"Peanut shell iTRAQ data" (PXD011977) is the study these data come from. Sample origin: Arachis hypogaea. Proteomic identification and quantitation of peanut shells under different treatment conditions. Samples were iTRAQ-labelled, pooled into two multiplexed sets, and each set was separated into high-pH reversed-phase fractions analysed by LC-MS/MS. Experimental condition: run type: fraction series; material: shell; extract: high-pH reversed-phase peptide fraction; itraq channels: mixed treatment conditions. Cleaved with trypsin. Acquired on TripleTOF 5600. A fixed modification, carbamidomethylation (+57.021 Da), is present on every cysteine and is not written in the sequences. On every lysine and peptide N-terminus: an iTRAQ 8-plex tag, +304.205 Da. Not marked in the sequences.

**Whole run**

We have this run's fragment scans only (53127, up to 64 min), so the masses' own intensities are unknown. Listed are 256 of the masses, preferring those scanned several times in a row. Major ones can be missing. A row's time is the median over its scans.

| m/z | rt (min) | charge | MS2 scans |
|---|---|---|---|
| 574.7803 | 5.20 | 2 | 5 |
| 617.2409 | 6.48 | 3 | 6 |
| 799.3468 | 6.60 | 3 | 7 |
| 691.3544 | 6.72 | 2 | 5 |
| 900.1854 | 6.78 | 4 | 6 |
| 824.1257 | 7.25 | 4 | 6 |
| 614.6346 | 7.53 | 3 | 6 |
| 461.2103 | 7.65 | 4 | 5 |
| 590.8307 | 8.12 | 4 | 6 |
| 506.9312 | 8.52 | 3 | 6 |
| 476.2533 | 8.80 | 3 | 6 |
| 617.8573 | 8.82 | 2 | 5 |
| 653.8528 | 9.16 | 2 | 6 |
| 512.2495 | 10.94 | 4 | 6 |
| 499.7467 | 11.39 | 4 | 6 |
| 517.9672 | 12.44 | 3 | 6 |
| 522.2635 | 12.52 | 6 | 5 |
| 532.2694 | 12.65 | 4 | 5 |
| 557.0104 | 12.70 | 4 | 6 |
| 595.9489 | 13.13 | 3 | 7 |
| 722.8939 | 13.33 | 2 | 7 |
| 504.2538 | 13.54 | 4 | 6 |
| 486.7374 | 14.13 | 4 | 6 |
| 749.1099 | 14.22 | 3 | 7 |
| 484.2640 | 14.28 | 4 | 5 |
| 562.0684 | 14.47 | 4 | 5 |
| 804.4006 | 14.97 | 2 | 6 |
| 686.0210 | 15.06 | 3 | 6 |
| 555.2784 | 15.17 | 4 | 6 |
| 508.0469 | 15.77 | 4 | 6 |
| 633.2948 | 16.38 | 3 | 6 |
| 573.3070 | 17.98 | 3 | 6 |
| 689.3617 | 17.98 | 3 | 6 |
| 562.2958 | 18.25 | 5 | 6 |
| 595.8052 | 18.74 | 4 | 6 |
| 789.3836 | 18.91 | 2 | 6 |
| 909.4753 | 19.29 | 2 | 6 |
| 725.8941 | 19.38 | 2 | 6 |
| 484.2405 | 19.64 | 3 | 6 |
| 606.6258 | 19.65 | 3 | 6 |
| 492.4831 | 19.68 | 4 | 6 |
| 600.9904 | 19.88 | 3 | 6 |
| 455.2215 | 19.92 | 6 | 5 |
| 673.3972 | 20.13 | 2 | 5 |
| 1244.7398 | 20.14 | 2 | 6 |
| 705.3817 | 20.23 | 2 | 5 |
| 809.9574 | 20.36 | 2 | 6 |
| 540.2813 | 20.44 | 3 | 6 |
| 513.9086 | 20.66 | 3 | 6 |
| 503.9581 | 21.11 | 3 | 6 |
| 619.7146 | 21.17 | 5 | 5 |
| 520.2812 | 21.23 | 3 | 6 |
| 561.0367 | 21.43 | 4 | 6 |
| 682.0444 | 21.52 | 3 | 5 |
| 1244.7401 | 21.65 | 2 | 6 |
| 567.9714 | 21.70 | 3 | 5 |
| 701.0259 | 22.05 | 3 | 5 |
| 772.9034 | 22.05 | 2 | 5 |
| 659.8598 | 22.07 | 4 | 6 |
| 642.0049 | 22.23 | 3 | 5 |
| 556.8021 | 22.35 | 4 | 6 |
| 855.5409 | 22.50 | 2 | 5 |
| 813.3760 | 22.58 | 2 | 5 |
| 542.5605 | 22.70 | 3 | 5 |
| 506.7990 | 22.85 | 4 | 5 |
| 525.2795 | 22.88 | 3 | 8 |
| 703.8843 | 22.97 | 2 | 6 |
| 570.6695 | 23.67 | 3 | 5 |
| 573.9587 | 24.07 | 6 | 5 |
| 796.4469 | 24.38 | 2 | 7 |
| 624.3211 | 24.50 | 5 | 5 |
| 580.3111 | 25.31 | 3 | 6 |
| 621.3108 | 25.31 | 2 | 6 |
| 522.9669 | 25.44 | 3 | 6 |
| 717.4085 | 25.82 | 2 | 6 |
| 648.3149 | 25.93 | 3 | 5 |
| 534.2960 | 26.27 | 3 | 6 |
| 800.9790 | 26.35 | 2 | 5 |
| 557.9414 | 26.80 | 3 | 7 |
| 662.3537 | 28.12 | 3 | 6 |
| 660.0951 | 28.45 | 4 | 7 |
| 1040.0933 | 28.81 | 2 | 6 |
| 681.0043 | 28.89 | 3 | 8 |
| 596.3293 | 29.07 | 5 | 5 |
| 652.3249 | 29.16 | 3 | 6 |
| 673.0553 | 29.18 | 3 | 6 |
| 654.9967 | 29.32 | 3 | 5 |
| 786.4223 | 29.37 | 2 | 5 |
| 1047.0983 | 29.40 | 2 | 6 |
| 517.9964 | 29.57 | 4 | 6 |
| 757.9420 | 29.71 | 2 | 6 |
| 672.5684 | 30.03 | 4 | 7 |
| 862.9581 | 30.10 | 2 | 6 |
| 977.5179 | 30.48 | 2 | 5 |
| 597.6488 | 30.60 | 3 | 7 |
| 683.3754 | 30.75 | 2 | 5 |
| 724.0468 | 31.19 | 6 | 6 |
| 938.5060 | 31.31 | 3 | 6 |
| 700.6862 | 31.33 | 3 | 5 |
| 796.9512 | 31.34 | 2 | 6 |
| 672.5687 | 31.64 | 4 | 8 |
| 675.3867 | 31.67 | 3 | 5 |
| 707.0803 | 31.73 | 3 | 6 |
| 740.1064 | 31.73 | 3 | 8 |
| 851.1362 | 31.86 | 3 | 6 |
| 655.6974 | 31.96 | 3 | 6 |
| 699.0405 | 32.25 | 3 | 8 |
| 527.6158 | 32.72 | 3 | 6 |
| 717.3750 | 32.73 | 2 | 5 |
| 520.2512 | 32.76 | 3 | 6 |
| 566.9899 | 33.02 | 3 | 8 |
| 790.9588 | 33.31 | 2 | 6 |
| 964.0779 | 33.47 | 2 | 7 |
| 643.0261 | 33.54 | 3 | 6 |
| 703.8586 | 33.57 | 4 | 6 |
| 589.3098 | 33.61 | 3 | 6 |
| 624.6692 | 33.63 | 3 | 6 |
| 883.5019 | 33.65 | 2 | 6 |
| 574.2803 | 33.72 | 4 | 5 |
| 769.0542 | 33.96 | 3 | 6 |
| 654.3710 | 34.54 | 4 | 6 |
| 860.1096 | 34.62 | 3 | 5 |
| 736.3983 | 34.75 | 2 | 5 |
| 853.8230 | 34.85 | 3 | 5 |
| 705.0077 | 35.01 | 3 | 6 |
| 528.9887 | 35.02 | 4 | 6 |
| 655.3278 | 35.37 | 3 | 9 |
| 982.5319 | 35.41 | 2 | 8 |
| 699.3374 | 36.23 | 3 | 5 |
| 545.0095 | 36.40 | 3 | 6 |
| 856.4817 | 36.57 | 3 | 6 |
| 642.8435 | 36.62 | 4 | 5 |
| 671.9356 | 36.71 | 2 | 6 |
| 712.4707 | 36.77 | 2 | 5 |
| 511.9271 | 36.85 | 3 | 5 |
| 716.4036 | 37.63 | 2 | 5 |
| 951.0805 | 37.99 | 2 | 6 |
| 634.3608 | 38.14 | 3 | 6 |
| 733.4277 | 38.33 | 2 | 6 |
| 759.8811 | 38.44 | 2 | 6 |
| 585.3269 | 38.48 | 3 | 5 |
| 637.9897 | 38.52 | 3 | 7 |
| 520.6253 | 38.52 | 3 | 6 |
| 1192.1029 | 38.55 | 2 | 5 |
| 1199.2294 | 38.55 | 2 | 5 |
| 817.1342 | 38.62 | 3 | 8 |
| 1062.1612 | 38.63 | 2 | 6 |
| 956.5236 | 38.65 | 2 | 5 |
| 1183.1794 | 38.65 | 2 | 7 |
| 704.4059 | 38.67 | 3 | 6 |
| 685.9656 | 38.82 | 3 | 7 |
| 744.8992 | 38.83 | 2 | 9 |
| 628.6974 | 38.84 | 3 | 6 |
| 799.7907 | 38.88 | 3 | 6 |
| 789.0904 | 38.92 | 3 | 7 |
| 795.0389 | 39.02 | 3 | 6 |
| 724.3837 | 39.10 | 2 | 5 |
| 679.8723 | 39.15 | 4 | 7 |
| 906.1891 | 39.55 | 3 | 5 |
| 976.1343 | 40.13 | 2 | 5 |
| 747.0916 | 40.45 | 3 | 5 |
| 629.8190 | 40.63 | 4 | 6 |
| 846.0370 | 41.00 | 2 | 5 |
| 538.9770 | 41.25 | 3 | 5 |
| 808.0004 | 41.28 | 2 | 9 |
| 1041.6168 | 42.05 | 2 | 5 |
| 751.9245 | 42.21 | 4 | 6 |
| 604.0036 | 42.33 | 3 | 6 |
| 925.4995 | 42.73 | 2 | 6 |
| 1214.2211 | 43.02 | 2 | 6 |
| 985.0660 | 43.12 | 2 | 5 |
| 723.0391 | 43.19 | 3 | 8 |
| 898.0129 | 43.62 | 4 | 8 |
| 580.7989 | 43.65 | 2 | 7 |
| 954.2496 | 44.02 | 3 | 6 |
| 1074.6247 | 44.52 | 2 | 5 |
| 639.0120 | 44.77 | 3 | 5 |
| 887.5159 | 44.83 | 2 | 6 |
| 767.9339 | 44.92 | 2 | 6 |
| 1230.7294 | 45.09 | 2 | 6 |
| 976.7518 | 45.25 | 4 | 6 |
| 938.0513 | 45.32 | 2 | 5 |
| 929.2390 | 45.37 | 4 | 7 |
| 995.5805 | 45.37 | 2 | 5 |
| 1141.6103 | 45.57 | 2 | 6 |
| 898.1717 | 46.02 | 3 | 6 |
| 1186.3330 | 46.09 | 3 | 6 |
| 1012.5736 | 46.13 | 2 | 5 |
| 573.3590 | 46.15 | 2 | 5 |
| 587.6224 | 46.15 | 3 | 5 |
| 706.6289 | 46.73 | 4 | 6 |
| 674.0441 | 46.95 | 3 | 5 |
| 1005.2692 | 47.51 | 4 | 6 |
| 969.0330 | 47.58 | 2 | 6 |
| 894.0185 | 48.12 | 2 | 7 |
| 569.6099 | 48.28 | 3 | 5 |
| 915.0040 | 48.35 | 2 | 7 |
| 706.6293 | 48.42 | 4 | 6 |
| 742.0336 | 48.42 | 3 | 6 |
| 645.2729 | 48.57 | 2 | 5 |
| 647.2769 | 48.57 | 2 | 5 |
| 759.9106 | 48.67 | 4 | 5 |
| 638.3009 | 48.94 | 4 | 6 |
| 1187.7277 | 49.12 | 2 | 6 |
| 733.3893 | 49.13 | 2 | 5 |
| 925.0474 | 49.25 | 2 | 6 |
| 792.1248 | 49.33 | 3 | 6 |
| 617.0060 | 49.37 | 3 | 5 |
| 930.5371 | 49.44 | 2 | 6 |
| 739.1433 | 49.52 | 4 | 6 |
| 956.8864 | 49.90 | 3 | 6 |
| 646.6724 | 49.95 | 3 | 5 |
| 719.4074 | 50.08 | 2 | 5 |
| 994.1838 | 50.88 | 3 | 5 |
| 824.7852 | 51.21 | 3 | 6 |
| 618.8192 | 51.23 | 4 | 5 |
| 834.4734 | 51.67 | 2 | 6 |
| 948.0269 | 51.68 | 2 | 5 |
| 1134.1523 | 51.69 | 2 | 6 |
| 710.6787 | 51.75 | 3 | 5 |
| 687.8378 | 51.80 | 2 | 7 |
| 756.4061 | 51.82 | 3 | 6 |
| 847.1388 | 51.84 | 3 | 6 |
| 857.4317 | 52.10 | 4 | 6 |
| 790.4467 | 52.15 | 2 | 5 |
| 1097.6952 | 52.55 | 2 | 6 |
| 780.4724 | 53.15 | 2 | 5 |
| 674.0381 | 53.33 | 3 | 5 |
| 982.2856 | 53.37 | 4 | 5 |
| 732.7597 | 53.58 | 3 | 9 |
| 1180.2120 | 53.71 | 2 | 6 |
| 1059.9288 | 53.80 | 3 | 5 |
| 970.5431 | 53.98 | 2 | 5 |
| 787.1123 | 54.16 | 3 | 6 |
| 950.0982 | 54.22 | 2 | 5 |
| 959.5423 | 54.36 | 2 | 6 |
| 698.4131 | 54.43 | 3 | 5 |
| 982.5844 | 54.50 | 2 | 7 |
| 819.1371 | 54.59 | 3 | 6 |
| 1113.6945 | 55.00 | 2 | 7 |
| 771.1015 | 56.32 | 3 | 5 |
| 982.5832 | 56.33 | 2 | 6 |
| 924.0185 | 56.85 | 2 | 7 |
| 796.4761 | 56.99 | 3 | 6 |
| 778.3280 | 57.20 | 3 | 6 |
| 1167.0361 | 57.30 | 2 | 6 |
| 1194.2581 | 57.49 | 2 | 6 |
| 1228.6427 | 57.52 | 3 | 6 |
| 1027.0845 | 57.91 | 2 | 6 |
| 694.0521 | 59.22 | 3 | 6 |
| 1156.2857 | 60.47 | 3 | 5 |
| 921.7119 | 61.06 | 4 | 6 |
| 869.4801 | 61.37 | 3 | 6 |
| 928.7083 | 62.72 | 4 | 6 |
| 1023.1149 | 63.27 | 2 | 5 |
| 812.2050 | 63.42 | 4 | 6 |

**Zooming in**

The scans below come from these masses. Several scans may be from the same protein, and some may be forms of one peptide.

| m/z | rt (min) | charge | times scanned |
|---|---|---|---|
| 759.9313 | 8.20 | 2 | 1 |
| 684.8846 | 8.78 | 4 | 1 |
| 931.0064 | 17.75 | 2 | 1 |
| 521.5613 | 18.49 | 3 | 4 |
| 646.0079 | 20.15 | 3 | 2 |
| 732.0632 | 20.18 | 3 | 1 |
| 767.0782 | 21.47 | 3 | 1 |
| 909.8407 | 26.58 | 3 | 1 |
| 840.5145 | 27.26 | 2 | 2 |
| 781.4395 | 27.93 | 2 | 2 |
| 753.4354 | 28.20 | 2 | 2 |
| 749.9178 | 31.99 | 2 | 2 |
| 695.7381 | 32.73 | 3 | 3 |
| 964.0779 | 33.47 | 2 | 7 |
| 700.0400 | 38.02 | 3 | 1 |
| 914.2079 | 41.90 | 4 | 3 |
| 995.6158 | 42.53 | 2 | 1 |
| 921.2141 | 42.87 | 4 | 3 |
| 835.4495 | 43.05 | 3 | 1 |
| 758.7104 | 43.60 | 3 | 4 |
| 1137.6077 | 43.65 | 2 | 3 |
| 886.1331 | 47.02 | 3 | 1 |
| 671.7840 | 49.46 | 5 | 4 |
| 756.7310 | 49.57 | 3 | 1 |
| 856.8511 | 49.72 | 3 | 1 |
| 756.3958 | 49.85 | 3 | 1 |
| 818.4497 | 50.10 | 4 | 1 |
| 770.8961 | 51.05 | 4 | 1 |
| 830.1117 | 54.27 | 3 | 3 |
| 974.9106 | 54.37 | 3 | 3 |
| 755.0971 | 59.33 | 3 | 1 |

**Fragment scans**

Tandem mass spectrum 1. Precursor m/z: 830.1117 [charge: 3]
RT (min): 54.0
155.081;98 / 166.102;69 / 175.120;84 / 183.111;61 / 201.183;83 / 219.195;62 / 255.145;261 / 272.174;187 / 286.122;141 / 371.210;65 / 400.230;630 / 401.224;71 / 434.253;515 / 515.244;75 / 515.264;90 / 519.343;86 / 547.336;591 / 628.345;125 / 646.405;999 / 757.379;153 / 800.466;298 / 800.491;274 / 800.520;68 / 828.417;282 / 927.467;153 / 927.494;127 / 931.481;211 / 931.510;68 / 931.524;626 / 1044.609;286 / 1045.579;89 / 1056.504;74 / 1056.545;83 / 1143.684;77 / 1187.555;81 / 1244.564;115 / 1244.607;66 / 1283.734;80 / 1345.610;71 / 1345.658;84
Candidate peptides: {"EIVPGMIVTGMEVAEIDGAPR": "confident"}
Peak annotations: 155.081 [PG internal] | 175.120 [y1+] | 255.145 [y2-NH3+] | 272.174 [y2+] | 286.122 [PGM internal] | 400.230 [y4+] | 401.224 [GMIV internal] | 434.253 [b1+] | 515.264 [y5+] | 519.343 [a2+] | 547.336 [b2+] | 628.345 [y6+] | 646.405 [b3+] | 757.379 [y7+] | 800.491 [b5+] | 828.417 [y8+] | 927.494 [y9+] | 931.524 [b6+] | 1044.609 [b7+] | 1056.545 [y10+] | 1143.684 [b8+] | 1187.555 [y11+] | 1244.607 [y12+] | 1283.734 [b10-H2O+] | 1345.658 [y13+]

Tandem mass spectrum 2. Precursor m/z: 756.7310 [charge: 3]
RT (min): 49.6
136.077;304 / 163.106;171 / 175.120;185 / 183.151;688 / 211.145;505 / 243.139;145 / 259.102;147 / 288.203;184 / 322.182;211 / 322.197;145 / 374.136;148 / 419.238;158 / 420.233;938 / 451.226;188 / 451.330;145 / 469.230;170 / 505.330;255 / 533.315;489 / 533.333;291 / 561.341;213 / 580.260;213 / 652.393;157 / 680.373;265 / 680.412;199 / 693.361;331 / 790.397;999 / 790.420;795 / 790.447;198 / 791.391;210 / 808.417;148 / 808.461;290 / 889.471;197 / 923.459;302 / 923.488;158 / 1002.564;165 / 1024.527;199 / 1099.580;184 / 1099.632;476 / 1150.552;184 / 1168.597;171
Candidate peptides: {"DLFQDTGSPLVPLEEFR at M+1": "confident"}
Peak annotations: 175.120 [y1+] | 183.151 [PL-CO internal] | 211.145 [PL internal] | 322.182 [y2+] | 420.233 [b1+] | 451.226 [y3+] | 469.230 [PLEE internal] | 505.330 [a2+] | 533.333 [b2+] | 652.393 [a3+] | 693.361 [y5+] | 790.420 [y6+] | 790.447 [b4-H2O+] | 808.461 [b4+] | 889.471 [y7+] | 923.488 [b5+] | 1002.564 [y8+] | 1024.527 [b6+] | 1099.632 [y9+] | 1150.552 [b8-H2O+] | 1168.597 [b8+]

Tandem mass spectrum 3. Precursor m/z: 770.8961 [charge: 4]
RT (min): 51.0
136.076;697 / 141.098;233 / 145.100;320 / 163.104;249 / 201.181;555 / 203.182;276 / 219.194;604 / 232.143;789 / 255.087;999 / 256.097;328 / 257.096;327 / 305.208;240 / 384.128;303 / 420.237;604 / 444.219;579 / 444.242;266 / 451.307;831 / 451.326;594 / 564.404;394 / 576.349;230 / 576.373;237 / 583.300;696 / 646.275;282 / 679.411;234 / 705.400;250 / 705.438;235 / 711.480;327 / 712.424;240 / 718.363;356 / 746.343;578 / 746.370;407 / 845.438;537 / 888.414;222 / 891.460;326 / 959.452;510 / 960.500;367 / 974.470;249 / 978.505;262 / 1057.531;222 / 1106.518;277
Candidate peptides: {"DYYVETFGTNVQIYDQEFLK": "fairly confident"}
Peak annotations: 136.076 [Imm-Y] | 420.237 [b1+] | 451.326 [y1+] | 564.404 [y2+] | 583.300 [b2+] | 711.480 [y3+] | 718.363 [a3+] | 746.370 [b3+] | 845.438 [b4+] | 974.470 [b5+] | 1057.531 [b6-H2O+]
Probably co-isolated: SLAEGESVEFAIESDPDGR (3+), giving 232.143 [y2+] | 444.219 [y4+] | 888.414 [y8+] | 959.452 [y9+] | 978.505 [b7+] | 1106.518 [y10+]

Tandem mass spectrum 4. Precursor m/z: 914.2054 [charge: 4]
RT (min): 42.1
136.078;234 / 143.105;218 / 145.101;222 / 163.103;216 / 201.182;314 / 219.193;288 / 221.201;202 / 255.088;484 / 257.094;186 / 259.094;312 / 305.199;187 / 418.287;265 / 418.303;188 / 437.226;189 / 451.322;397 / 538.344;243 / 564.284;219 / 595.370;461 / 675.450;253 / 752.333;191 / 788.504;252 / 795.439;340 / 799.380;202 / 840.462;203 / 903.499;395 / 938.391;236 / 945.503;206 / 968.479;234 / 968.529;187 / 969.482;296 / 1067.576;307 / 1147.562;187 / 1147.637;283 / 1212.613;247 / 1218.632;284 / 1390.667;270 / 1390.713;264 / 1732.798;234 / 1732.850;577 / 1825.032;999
Candidate peptides: {"LGLSIDEDAGDVDADMPPLEEADADAEGSK": "fairly confident"}
Peak annotations: 418.303 [b1+] | 451.322 [y1+] | 538.344 [y2+] | 595.370 [y3+] | 788.504 [b5+] | 795.439 [y5+] | 1147.637 [b8+] | 1218.632 [b9+] | 1390.713 [b11+] | 1732.850 [y14+]

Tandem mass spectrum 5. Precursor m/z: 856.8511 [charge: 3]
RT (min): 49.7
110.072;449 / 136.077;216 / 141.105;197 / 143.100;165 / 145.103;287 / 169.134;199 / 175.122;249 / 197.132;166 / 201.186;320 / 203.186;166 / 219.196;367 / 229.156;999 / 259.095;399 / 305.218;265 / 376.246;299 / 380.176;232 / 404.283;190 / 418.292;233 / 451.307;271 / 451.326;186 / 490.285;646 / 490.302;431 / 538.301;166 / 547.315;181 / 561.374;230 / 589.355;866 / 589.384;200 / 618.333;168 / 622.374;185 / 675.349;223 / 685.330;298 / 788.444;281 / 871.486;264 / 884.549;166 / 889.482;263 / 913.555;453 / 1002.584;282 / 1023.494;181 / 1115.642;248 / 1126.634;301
Candidate peptides: {"ANVPVAGVNVPVVGGHAGITILPL": "doubtful"}
Peak annotations: 110.072 [Imm-H] | 229.156 [y2+] | 376.246 [b1+] | 490.285 [b2+] | 561.374 [a3+] | 589.355 [b3+] | 913.555 [b7+] | 1126.634 [b9+]

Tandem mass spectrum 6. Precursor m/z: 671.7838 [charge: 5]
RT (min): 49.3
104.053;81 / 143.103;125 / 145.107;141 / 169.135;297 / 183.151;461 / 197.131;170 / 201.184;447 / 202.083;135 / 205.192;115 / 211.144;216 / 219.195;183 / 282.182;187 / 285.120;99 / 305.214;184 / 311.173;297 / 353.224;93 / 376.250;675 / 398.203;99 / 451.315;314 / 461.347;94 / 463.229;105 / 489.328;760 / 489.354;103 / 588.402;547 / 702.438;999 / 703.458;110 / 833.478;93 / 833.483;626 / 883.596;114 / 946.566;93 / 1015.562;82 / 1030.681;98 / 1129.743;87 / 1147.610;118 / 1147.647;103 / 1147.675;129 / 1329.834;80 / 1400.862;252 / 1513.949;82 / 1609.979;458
Candidate peptides: {"ALVNMISNPVNSTVPIAAEVFKK": "confident"}
Peak annotations: 104.053 [Imm-M] | 211.144 [PI internal] | 282.182 [PIA internal] | 305.214 [cleaved tag] | 376.250 [b1+] | 398.203 [SNPV internal] | 451.315 [y1+] | 461.347 [a2+] | 489.328 [b2+] | 588.402 [b3+] | 702.438 [b4+] | 833.483 [b5+] | 946.566 [b6+] | 1030.681 [y3+] | 1129.743 [y4+] | 1147.647 [b8+] | 1329.834 [y6+] | 1400.862 [y7+] | 1513.949 [y8+]

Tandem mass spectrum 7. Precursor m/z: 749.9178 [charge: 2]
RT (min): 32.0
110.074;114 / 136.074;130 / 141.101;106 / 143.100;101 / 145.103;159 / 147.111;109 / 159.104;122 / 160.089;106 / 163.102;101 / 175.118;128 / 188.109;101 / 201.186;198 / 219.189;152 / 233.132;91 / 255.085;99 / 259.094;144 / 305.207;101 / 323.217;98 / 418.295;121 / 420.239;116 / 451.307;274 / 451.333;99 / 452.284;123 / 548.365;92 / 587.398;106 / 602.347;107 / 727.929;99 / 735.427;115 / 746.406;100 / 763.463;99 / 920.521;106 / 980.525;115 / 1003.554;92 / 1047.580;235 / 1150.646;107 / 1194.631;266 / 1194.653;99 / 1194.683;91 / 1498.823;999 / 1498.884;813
Candidate peptides: {"FSLTPYITPR": "tentative"}
Peak annotations: 136.074 [Imm-Y] | 175.118 [y1+] | 452.284 [b1+] | 735.427 [b4-H2O+] | 746.406 [y6+] | 1047.580 [y9+]

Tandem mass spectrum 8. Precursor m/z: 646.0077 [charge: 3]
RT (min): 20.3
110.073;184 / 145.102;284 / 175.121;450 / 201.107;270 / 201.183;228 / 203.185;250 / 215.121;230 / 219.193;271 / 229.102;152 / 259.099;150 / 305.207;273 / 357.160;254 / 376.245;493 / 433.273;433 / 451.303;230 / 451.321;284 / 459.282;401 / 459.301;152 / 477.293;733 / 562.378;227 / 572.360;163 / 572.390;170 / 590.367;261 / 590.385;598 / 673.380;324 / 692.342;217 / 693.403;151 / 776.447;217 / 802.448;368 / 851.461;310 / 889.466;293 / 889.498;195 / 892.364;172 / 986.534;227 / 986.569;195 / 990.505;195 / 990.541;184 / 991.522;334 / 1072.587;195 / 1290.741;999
Candidate peptides: {"ATIPMQTSENALTVR": "confident"}
Peak annotations: 175.121 [y1+] | 376.245 [b1+] | 459.282 [b2-H2O+] | 477.293 [b2+] | 562.378 [a3+] | 572.360 [b3-H2O+] | 590.385 [b3+] | 673.380 [y6+] | 802.448 [y7+] | 889.466 [y8+] | 990.505 [y9+]

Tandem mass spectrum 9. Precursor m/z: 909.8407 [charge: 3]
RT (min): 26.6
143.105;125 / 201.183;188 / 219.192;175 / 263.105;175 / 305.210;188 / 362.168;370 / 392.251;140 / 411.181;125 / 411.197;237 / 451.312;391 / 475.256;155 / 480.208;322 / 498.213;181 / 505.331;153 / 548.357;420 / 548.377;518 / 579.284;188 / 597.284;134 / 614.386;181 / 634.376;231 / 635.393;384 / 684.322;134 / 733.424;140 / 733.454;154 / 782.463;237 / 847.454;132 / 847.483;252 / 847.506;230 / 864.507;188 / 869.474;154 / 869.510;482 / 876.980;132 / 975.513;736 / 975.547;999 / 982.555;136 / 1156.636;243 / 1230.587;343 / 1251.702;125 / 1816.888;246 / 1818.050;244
Candidate peptides: {"SIEVNQPPTDSVSSLSFSPK": "confident"}
Peak annotations: 392.251 [b1+] | 451.312 [y1+] | 505.331 [b2+] | 548.377 [y2+] | 634.376 [b3+] | 635.393 [y3+] | 733.454 [b4+] | 782.463 [y4+] | 847.483 [b5+] | 869.510 [y5+] | 876.980 [y14++] | 975.547 [b6+] | 1156.636 [y8+]

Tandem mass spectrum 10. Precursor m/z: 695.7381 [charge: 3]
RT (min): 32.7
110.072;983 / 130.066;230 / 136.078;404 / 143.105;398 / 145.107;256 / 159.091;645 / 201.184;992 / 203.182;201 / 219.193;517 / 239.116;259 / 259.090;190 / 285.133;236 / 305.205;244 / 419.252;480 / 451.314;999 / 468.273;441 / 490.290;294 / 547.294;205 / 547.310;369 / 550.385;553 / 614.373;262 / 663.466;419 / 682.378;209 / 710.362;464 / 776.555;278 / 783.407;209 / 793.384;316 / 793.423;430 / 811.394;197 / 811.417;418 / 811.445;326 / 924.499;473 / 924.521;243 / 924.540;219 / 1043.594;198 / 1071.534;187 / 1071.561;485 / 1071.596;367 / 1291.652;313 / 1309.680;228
Candidate peptides: {"NAGYTIFHTLIVK": "confident"}
Peak annotations: 110.072 [Imm-H] | 136.078 [Imm-Y] | 285.133 [FH internal] | 419.252 [b1+] | 451.314 [y1+] | 490.290 [b2+] | 547.310 [b3+] | 550.385 [y2+] | 663.466 [y3+] | 682.378 [a4+] | 710.362 [b4+] | 776.555 [y4+] | 793.423 [b5-H2O+] | 811.417 [b5+] | 924.499 [b6+] | 1071.561 [b7+] | 1291.652 [b9-H2O+] | 1309.680 [b9+]

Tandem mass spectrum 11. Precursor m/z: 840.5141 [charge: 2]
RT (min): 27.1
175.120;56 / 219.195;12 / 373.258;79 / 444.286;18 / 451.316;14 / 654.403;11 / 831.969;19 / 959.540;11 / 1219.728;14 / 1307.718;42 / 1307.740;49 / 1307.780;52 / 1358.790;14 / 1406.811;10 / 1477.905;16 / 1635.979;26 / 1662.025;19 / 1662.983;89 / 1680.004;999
Candidate peptides: {"RLFGVTTLDVVR": "fairly confident"}
Peak annotations: 175.120 [y1+] | 373.258 [y3+] | 959.540 [y9+] | 1219.728 [y11+] | 1307.780 [b9+] | 1406.811 [b10+]

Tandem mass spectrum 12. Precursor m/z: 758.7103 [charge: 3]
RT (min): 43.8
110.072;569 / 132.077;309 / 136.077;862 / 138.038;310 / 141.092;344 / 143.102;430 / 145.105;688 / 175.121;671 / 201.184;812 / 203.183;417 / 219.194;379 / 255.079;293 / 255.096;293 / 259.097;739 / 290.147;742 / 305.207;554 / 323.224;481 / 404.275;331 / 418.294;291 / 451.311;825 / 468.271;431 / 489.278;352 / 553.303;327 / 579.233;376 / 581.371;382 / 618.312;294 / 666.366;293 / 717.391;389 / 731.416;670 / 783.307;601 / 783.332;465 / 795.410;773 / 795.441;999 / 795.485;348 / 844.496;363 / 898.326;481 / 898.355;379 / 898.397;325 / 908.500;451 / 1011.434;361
Candidate peptides: {"TM(ox)LELLNQLDGFSSDDR": "fairly confident"}
Peak annotations: 175.121 [y1+] | 290.147 [y2+] | 553.303 [b2+] | 579.233 [y5+] | 783.332 [y7+] | 795.410 [b4+] | 898.355 [y8+] | 908.500 [b5+] | 1011.434 [y9+]

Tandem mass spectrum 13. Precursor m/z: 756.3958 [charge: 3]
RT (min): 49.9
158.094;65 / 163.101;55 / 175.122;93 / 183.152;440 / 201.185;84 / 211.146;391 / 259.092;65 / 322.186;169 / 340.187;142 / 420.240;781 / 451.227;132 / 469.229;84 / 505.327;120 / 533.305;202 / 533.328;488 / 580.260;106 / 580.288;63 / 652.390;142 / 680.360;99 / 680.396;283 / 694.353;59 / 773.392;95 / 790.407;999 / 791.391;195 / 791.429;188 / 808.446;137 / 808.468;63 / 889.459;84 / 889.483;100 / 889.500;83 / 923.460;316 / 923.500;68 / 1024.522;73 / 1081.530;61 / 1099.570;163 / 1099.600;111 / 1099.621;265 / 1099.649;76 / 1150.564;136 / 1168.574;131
Candidate peptides: {"DLFQDTGSPLVPLEEFR": "confident"}
Peak annotations: 158.094 [y1-NH3+] | 175.122 [y1+] | 259.092 [EE internal] | 322.186 [y2+] | 340.187 [PLE internal] | 420.240 [b1+] | 451.227 [y3+] | 469.229 [PLEE internal] | 505.327 [a2+] | 533.328 [b2+] | 652.390 [a3+] | 680.396 [b3+] | 773.392 [y6-NH3+] | 790.407 [y6+] | 791.429 [b4-NH3+] | 808.446 [b4+] | 889.483 [y7+] | 923.460 [b5+] | 1024.522 [b6+] | 1081.530 [b7+] | 1099.621 [y9+] | 1150.564 [b8-H2O+] | 1168.574 [b8+]

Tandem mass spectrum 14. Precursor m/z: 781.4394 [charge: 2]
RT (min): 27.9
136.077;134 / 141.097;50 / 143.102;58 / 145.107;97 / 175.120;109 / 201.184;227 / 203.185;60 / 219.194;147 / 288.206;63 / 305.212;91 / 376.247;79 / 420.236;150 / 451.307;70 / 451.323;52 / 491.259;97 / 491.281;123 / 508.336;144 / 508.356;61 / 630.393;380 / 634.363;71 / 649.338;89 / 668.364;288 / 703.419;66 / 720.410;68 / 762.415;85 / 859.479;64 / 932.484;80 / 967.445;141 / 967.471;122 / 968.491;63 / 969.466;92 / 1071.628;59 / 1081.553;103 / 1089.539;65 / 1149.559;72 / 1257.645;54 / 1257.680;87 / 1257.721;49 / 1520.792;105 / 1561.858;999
Candidate peptides: {"ADLVNN(deam)LGTIAR": "tentative"}
Peak annotations: 175.120 [y1+] | 305.212 [cleaved tag] | 376.247 [b1+] | 491.281 [b2+] | 630.393 [y6+] | 703.419 [b4+] | 859.479 [y8+] | 932.484 [b6+] | 1071.628 [y10+]

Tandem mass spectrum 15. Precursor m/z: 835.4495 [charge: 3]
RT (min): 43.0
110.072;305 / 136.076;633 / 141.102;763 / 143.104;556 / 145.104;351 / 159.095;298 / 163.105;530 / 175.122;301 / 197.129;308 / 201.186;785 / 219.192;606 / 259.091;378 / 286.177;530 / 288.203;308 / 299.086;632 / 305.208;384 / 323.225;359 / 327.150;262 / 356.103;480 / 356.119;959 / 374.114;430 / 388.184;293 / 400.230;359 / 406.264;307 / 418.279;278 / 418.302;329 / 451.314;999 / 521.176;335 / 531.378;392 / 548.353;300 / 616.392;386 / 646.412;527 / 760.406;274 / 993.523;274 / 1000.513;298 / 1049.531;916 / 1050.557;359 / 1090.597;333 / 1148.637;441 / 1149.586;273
Candidate peptides: {"EIVPGM(ox)IVTGMEVAEIDGAPR": "tentative", "EIVPGMIVTGM(ox)EVAEIDGAPR": "doubtful"}
Peak annotations for the leading candidate: 175.122 [y1+] | 400.230 [y4+] | 406.264 [a1+] | 646.412 [b3+]

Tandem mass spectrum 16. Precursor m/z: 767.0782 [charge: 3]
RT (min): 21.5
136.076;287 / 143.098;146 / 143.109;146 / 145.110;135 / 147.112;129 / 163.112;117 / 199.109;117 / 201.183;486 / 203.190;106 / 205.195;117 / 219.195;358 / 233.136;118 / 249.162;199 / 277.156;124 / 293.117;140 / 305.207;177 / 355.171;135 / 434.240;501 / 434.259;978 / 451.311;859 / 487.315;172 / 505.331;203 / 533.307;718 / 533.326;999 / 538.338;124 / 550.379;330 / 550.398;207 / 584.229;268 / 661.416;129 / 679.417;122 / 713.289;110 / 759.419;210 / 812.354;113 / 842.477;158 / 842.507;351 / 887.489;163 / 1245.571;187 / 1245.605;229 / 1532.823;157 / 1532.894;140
Candidate peptides: {"EVPEQNDEVLYEVK": "confident"}
Peak annotations: 136.076 [Imm-Y] | 249.162 [LY-CO internal] | 277.156 [LY internal] | 293.117 [YE internal] | 434.259 [b1+] | 451.311 [y1+] | 505.331 [a2+] | 533.326 [b2+] | 550.379 [y2+] | 584.229 [PEQND internal] | 661.416 [y3-H2O+] | 679.417 [y3+] | 759.419 [b4+] | 842.507 [y4+] | 887.489 [b5+] | 1245.605 [b8+]

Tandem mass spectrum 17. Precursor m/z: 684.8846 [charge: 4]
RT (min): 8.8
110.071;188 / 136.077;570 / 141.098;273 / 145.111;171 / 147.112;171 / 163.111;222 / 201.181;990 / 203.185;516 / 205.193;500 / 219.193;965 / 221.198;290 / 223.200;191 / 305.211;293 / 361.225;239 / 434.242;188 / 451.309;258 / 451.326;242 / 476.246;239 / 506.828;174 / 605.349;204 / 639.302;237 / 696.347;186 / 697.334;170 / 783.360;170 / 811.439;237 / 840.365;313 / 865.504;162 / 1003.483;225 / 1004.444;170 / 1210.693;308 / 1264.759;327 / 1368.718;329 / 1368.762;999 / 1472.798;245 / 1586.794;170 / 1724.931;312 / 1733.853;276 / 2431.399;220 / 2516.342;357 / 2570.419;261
Candidate peptides: unassigned

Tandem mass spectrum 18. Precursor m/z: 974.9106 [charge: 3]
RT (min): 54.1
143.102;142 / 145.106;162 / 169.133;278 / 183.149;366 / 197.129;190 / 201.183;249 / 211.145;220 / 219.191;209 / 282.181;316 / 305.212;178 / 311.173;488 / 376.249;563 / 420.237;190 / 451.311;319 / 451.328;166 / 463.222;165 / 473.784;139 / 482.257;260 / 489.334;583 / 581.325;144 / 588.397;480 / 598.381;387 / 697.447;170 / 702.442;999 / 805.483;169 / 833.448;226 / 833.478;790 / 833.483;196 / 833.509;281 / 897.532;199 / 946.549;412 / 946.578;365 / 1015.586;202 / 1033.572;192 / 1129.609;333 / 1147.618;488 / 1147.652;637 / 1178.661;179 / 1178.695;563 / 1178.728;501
Against scan 6, the neutral mass is about 432.17 Da lighter. Shared peaks include scan 6's b1+, b2+, b3+, b4+, b5+, b6+, b8+ and y1+.
Candidate peptides: {"ALVNMISNPVNSTVPIAAEVFK": "confident"}
Peak annotations: 169.133 [PV-CO internal] | 183.149 [PI-CO internal] | 197.129 [PV internal] | 211.145 [PI internal] | 282.181 [PIA internal] | 305.212 [cleaved tag] | 311.173 [NPV internal] | 376.249 [b1+] | 451.311 [y1+] | 482.257 [PIAAE internal] | 489.334 [b2+] | 581.325 [PIAAEV internal] | 588.397 [b3+] | 598.381 [y2+] | 697.447 [y3+] | 702.442 [b4+] | 805.483 [a5+] | 833.483 [b5+] | 897.532 [y5+] | 946.578 [b6+] | 1015.586 [b7-H2O+] | 1147.652 [b8+] | 1178.695 [y8+]

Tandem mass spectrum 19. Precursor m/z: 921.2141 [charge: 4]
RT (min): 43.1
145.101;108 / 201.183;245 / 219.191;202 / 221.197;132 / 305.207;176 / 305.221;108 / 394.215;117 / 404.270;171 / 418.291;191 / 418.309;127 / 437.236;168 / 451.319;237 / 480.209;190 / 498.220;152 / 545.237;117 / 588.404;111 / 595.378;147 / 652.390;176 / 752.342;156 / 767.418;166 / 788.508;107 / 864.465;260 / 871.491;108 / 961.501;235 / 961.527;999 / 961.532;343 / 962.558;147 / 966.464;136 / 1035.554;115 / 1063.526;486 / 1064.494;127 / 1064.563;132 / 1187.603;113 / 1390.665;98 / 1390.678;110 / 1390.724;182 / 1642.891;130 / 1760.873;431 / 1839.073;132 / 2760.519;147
Candidate peptides: {"LGLSIDEDAGDVDADMPPLEEADVDAEGSK": "tentative"}
Peak annotations: 418.291 [b1+] | 451.319 [y1+] | 588.404 [b3+] | 595.378 [y3+] | 788.508 [b5+] | 1390.678 [b11+] | 1760.873 [y14+]

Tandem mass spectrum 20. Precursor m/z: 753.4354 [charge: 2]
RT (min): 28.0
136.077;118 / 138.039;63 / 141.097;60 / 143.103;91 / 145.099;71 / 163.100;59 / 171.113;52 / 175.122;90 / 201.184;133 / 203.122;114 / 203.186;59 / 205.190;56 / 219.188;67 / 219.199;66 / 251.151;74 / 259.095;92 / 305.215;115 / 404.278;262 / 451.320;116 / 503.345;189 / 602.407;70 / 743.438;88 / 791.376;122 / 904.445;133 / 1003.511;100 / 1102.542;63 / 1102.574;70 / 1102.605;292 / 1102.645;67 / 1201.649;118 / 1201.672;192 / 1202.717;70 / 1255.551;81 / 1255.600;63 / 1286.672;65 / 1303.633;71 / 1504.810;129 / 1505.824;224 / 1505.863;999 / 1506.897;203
Candidate peptides: {"VVVLGTGWAGSR": "leaning"}
Peak annotations: 175.122 [y1+] | 404.278 [b1+] | 503.345 [b2+] | 602.407 [b3+] | 791.376 [y8+] | 904.445 [y9+] | 1003.511 [y10+] | 1102.605 [y11+] | 1505.863 [precursor+]

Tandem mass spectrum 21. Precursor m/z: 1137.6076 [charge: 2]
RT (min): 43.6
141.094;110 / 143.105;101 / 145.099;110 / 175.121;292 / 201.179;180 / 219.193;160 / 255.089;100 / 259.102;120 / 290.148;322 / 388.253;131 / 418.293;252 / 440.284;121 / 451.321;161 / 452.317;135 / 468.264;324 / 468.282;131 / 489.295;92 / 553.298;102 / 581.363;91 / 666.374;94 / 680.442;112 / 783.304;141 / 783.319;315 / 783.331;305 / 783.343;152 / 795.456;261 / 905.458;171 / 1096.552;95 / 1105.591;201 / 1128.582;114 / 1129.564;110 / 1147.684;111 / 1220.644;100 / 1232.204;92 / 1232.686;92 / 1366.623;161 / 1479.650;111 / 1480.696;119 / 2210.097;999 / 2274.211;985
Candidate peptides: {"YIVDMQSLDSTVSEINR": "fairly confident"}
Peak annotations: 175.121 [y1+] | 440.284 [a1+] | 468.282 [b1+] | 581.363 [b2+] | 680.442 [b3+] | 795.456 [b4+] | 905.458 [y8+] | 1128.582 [precursor-H2O++]

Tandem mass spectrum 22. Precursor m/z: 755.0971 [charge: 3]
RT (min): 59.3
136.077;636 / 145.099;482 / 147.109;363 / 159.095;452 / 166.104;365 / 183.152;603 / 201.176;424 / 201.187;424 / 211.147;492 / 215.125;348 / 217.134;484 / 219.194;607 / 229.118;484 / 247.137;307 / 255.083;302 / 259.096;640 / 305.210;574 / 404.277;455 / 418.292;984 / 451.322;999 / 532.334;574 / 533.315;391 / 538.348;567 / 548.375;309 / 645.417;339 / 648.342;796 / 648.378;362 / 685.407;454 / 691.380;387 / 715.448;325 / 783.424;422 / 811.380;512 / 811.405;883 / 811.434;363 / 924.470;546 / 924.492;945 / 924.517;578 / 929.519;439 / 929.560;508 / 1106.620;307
Candidate peptides: {"LDDYLPILSPFFSK": "confident"}
Peak annotations: 136.077 [Imm-Y] | 305.210 [cleaved tag] | 418.292 [b1+] | 451.322 [y1+] | 533.315 [b2+] | 538.348 [y2+] | 648.342 [b3+] | 685.407 [y3+] | 811.405 [b4+] | 924.492 [b5+] | 929.519 [y5+]

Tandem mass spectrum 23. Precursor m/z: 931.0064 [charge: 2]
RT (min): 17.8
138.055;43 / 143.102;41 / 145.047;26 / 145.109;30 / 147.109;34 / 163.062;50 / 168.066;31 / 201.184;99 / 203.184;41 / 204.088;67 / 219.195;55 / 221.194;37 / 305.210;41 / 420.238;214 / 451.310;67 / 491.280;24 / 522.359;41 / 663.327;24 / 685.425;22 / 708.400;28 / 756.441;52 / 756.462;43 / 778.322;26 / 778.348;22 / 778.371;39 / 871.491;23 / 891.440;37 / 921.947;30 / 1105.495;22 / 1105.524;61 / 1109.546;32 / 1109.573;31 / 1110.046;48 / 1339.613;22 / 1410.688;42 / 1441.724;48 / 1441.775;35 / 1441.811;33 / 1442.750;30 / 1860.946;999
Candidate peptides: {"N(deam)GGEDLVDAYAK": "fairly confident"}
Peak annotations: 420.238 [b1+] | 451.310 [y1+] | 522.359 [y2+] | 663.327 [b4+] | 685.425 [y3+] | 756.462 [y4+] | 778.348 [b5+] | 871.491 [y5+] | 891.440 [b6+] | 1105.524 [b8+] | 1339.613 [b10+] | 1410.688 [b11+] | 1441.724 [y11+]

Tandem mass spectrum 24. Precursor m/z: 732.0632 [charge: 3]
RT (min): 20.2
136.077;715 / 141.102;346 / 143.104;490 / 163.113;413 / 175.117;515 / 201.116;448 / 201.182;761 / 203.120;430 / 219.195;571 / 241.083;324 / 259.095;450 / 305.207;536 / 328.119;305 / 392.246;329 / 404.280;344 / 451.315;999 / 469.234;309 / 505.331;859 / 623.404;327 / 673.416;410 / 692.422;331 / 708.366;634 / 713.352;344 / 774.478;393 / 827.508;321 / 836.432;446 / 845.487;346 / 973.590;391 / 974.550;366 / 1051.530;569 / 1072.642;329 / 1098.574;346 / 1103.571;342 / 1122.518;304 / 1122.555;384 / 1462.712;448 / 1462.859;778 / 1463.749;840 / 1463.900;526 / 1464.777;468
Candidate peptides: {"SLPATAQVASQQGEYLAR": "confident"}
Peak annotations: 136.077 [Imm-Y] | 175.117 [y1+] | 392.246 [b1+] | 505.331 [b2+] | 673.416 [b4+] | 708.366 [y6+] | 774.478 [b5+] | 827.508 [b6-H2O+] | 836.432 [y7+] | 845.487 [b6+] | 1051.530 [y9+] | 1072.642 [b8+] | 1122.555 [y10+]

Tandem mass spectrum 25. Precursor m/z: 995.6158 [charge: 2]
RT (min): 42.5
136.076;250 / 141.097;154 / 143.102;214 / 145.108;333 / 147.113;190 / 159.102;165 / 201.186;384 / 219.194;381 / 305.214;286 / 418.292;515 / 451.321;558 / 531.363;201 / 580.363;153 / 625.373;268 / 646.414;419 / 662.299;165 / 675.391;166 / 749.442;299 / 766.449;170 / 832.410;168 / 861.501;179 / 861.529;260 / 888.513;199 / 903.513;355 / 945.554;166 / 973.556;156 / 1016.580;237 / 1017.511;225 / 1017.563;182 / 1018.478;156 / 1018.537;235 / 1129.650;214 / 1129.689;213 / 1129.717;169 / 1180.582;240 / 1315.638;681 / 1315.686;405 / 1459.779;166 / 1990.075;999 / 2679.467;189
Candidate peptides: {"LLDQEILPALEK": "confident"}
Peak annotations: 305.214 [cleaved tag] | 418.292 [b1+] | 451.321 [y1+] | 580.363 [y2+] | 646.414 [b3+] | 861.529 [y5+] | 903.513 [b5+] | 1016.580 [b6+] | 1129.689 [b7+]

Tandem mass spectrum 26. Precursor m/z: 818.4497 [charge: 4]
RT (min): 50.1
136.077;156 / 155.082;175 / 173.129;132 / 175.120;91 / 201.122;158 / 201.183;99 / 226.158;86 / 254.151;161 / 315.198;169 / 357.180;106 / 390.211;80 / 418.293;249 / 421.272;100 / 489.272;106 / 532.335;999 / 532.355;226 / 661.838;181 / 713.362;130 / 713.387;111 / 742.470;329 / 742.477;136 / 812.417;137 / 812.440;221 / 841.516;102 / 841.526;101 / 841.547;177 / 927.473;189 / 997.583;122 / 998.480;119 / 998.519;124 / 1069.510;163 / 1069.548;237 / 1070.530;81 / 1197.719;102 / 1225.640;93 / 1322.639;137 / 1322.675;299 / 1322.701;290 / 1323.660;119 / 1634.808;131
Candidate peptides: {"LNPLVSSLSLYDIAGTPGVAADVSHVNTR": "confident"}
Peak annotations: 136.077 [Imm-Y] | 155.082 [PG internal] | 173.129 [SL-CO internal] | 175.120 [y1+] | 201.122 [SL internal] | 254.151 [PGV internal] | 357.180 [y10+++] | 390.211 [y3+] | 418.293 [b1+] | 489.272 [y4+] | 532.335 [b2+] | 661.838 [y13++] | 713.362 [y6+] | 742.477 [b4+] | 812.440 [y7+] | 841.547 [b5+] | 927.473 [y8+] | 997.583 [b7-H2O+] | 998.519 [y9+] | 1069.548 [y10+] | 1197.719 [b9-H2O+] | 1225.640 [y12+] | 1322.675 [y13+]

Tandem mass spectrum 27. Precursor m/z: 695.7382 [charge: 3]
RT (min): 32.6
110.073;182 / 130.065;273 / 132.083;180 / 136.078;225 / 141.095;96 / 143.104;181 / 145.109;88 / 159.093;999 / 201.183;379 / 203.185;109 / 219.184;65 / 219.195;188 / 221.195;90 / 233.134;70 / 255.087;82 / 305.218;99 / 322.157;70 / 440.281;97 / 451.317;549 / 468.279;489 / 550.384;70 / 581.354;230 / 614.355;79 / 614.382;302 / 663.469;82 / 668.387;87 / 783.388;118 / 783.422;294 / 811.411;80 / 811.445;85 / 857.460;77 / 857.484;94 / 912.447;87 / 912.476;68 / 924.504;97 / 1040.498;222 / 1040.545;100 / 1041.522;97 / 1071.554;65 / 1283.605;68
Same precursor as scan 10 and at about the same time. Shared peaks include scan 10's b6+, y1+, y2+ and y3+.
Candidate peptides: {"NAGYTIFHTLIVK": "fairly confident"}
Peak annotations: 110.073 [Imm-H] | 451.317 [y1+] | 550.384 [y2+] | 663.469 [y3+] | 924.504 [b6+]

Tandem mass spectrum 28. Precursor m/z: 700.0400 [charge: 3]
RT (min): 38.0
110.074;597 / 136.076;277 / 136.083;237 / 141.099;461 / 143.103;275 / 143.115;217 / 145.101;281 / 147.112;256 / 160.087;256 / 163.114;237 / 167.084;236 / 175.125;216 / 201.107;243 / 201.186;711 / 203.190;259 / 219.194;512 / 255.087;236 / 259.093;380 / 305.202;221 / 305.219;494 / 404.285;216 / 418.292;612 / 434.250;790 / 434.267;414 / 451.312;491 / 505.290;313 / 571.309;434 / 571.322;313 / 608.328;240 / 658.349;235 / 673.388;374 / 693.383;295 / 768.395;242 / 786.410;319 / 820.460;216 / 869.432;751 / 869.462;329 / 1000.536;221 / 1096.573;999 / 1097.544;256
Candidate peptides: {"EHSQTLPMLFAQFSR at M+2": "tentative", "EHSQTLPMLFAQ(deam)FSR at M+1": "doubtful"}
Peak annotations for the leading candidate: 110.074 [Imm-H] | 434.250 [b1+] | 571.309 [b2+] | 658.349 [b3+] | 768.395 [b4-H2O+] | 786.410 [b4+] | 869.432 [b5-H2O+] | 1000.536 [b6+] | 1096.573 [y9+]

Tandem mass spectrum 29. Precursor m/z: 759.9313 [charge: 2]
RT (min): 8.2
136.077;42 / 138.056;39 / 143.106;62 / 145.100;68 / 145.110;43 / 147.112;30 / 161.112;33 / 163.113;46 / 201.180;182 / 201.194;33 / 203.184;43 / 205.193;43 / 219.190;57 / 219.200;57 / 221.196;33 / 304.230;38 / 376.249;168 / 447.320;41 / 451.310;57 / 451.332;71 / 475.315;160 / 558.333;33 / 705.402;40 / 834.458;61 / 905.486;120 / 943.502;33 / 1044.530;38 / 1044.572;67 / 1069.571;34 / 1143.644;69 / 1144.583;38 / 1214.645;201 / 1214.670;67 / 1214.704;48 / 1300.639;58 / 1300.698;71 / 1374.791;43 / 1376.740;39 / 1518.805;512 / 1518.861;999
Candidate peptides: {"AVTEEAYK": "confident"}
Peak annotations: 136.077 [Imm-Y] | 376.249 [b1+] | 447.320 [a2+] | 451.310 [y1+] | 475.315 [b2+] | 705.402 [b4+] | 834.458 [b5+] | 905.486 [b6+] | 943.502 [y5+] | 1044.572 [y6+] | 1518.861 [precursor+]

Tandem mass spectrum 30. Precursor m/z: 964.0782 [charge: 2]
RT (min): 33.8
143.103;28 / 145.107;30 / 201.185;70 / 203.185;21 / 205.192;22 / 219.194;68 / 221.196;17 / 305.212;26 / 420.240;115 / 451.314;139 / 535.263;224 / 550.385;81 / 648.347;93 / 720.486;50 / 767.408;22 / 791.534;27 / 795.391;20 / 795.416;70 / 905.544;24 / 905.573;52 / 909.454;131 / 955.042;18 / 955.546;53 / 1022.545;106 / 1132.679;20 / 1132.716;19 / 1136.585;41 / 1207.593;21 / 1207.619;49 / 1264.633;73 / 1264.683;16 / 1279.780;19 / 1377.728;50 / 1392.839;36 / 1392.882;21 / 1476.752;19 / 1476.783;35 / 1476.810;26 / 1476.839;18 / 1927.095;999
Candidate peptides: {"DDLFNINAGIVK": "confident"}
Peak annotations: 305.212 [cleaved tag] | 420.240 [b1+] | 451.314 [y1+] | 535.263 [b2+] | 550.385 [y2+] | 648.347 [b3+] | 720.486 [y4+] | 791.534 [y5+] | 795.416 [b4+] | 905.573 [y6+] | 909.454 [b5+] | 955.042 [precursor-H2O++] | 955.546 [precursor-NH3++] | 1022.545 [b6+] | 1132.716 [y8+] | 1136.585 [b7+] | 1207.619 [b8+] | 1264.633 [b9+] | 1279.780 [y9+] | 1377.728 [b10+] | 1392.839 [y10+] | 1476.810 [b11+] | 1927.095 [precursor+]

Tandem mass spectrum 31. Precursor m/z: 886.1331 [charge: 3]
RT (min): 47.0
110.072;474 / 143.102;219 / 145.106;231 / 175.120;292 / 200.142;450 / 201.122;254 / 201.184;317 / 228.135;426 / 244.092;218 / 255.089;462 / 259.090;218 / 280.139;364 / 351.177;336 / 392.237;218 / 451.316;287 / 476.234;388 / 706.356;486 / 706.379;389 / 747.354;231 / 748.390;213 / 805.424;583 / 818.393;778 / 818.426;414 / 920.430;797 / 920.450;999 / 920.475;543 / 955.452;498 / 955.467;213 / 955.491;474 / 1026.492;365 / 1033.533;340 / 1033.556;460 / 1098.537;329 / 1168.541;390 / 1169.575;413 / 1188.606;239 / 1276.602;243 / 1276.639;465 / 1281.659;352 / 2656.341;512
Candidate peptides: {"SEANVDLQDVLAAAHAAAETAER": "confident"}
Peak annotations: 110.072 [Imm-H] | 175.120 [y1+] | 280.139 [AAH internal] | 351.177 [AAAH internal] | 392.237 [b1+] | 706.379 [b4+] | 747.354 [y7+] | 748.390 [y15++] | 805.424 [b5+] | 818.393 [y8+] | 920.475 [b6+] | 955.452 [y9+] | 955.491 [b16++] | 1026.492 [y10+] | 1033.556 [b7+] | 1276.639 [b9+] | 1281.659 [y13+] | 2656.341 [precursor+]

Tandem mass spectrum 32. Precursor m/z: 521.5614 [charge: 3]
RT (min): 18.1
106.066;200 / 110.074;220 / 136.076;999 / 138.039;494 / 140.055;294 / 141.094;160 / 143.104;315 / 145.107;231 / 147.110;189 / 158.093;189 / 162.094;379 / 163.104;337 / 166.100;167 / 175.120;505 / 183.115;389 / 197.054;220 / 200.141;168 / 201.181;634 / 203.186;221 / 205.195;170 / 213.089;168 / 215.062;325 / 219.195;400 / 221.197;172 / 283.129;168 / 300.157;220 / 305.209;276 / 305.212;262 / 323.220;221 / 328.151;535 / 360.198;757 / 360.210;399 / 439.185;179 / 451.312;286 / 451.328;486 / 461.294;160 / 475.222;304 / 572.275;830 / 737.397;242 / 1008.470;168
Candidate peptides: unassigned

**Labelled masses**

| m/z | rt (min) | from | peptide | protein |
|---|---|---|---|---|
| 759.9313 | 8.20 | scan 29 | AVTEEAYK | Stem 28 kDa glycoprotein (A0A444XCQ6) |
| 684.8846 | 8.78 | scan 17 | not assigned | - |
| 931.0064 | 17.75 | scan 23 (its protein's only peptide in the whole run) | N(deam)GGEDLVDAYAK | Serine protease EDA2 (A0A445BE09) (rests on one peptide) |
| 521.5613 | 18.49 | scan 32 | not assigned | - |
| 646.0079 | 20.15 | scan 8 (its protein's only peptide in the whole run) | ATIPMQTSENALTVR | Cleavage and polyadenylation specificity factor 160 kDa subunit (A0A444YY22) (rests on one peptide) |
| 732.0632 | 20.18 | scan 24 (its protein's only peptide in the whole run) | SLPATAQVASQQGEYLAR | NADH:ubiquinone reductase (non-electrogenic) (A0A445BX45) (rests on one peptide) |
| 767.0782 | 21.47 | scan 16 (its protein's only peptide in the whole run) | EVPEQNDEVLYEVK | Purple acid phosphatase (A0A445BYH7) (rests on one peptide) |
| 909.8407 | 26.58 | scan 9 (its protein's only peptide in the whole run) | SIEVNQPPTDSVSSLSFSPK | Uncharacterized protein (A0A444WZC4) (rests on one peptide) |
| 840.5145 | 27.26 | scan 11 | RLFGVTTLDVVR | Malate dehydrogenase (A0A445DYK2) |
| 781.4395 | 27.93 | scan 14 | ADLVNN(deam)LGTIAR (only a guess) | Histidine kinase/HSP90-like ATPase domain-containing protein (A0A445C2X2), if the peptide is right |
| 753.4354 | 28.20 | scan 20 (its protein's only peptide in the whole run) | VVVLGTGWAGSR (uncertain) | NADH:ubiquinone reductase (non-electrogenic) (A0A444YB00), if the peptide is right (rests on one peptide) |
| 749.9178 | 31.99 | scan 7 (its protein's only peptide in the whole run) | FSLTPYITPR (uncertain) | At4g15545-like C-terminal domain-containing protein (A0A445DYL8), if the peptide is right (rests on one peptide) |
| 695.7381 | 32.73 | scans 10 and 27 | NAGYTIFHTLIVK | Stem 28 kDa glycoprotein (A0A444XCQ6) |
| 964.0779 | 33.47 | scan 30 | DDLFNINAGIVK | Malate dehydrogenase (A0A445DYK2) |
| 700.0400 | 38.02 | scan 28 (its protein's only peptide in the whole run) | EHSQTLPMLFAQFSR at M+2 (only a guess) | Suppressor of forked domain-containing protein (A0A445CPT5), if the peptide is right (rests on one peptide) |
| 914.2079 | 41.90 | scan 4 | LGLSIDEDAGDVDADMPPLEEADADAEGSK | a variant or close relative of Histidine kinase/HSP90-like ATPase domain-containing protein (A0A445C2X2) |
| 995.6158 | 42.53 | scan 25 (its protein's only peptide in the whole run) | LLDQEILPALEK | Structural maintenance of chromosomes protein (A0A445BZS7) (rests on one peptide) |
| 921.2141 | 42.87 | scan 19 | LGLSIDEDAGDVDADMPPLEEADVDAEGSK (uncertain) | a variant or close relative of Histidine kinase/HSP90-like ATPase domain-containing protein (A0A445C2X2), if the peptide is right |
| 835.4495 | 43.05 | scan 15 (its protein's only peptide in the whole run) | EIVPGM(ox)IVTGMEVAEIDGAPR (only a guess) | THI1, if the peptide is right (rests on one peptide) |
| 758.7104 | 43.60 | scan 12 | TM(ox)LELLNQLDGFSSDDR | AAA+ ATPase domain-containing protein (A0A444YJW3) |
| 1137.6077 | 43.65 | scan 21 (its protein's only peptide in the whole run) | YIVDMQSLDSTVSEINR | DUF632 domain-containing protein (A0A445CIG9) (rests on one peptide) |
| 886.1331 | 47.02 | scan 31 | SEANVDLQDVLAAAHAAAETAER | IST1-like protein (A0A445CYC5) |
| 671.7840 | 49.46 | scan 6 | ALVNMISNPVNSTVPIAAEVFKK | Malate dehydrogenase (A0A445DYK2) |
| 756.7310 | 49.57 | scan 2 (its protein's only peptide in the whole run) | DLFQDTGSPLVPLEEFR at M+1 | UspA domain-containing protein (A0A445C6I5) (rests on one peptide) |
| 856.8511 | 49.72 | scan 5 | ANVPVAGVNVPVVGGHAGITILPL (only a guess) | Malate dehydrogenase (A0A445DYK2), if the peptide is right |
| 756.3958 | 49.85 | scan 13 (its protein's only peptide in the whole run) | DLFQDTGSPLVPLEEFR | UspA domain-containing protein (A0A445C6I5) (rests on one peptide) |
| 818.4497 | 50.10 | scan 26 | LNPLVSSLSLYDIAGTPGVAADVSHVNTR | Malate dehydrogenase (A0A445DYK2) |
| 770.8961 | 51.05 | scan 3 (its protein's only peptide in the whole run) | DYYVETFGTNVQIYDQEFLK | Serine protease EDA2 (A0A445BE09) (rests on one peptide) |
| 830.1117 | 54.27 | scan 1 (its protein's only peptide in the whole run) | EIVPGMIVTGMEVAEIDGAPR | THI1 (rests on one peptide) |
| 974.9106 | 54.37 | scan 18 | ALVNMISNPVNSTVPIAAEVFK | Malate dehydrogenase (A0A445DYK2) |
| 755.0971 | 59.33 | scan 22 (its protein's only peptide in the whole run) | LDDYLPILSPFFSK | Cytochrome P450 (A0A444XRU3) (rests on one peptide) |

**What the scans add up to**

- Scans 3 and 23: 2 peptides of Serine protease EDA2 (Ahy_A09g041871, A0A445BE09). These scans cover residues 293-304 and 308-327 of its 479 residues.
- Scans 6, 11, 18, 26 and 30: 5 peptides of Malate dehydrogenase (Ahy_A03g014799, A0A445DYK2). These scans cover residues 55-83, 120-131, 144-166 and 174-185 of its 345 residues. Scan 5 may belong here too.
- Scans 10, 27 and 29: 2 peptides of Stem 28 kDa glycoprotein (Ahy_B09g095017, A0A444XCQ6). These scans cover residues 96-103 and 197-209 of its 268 residues.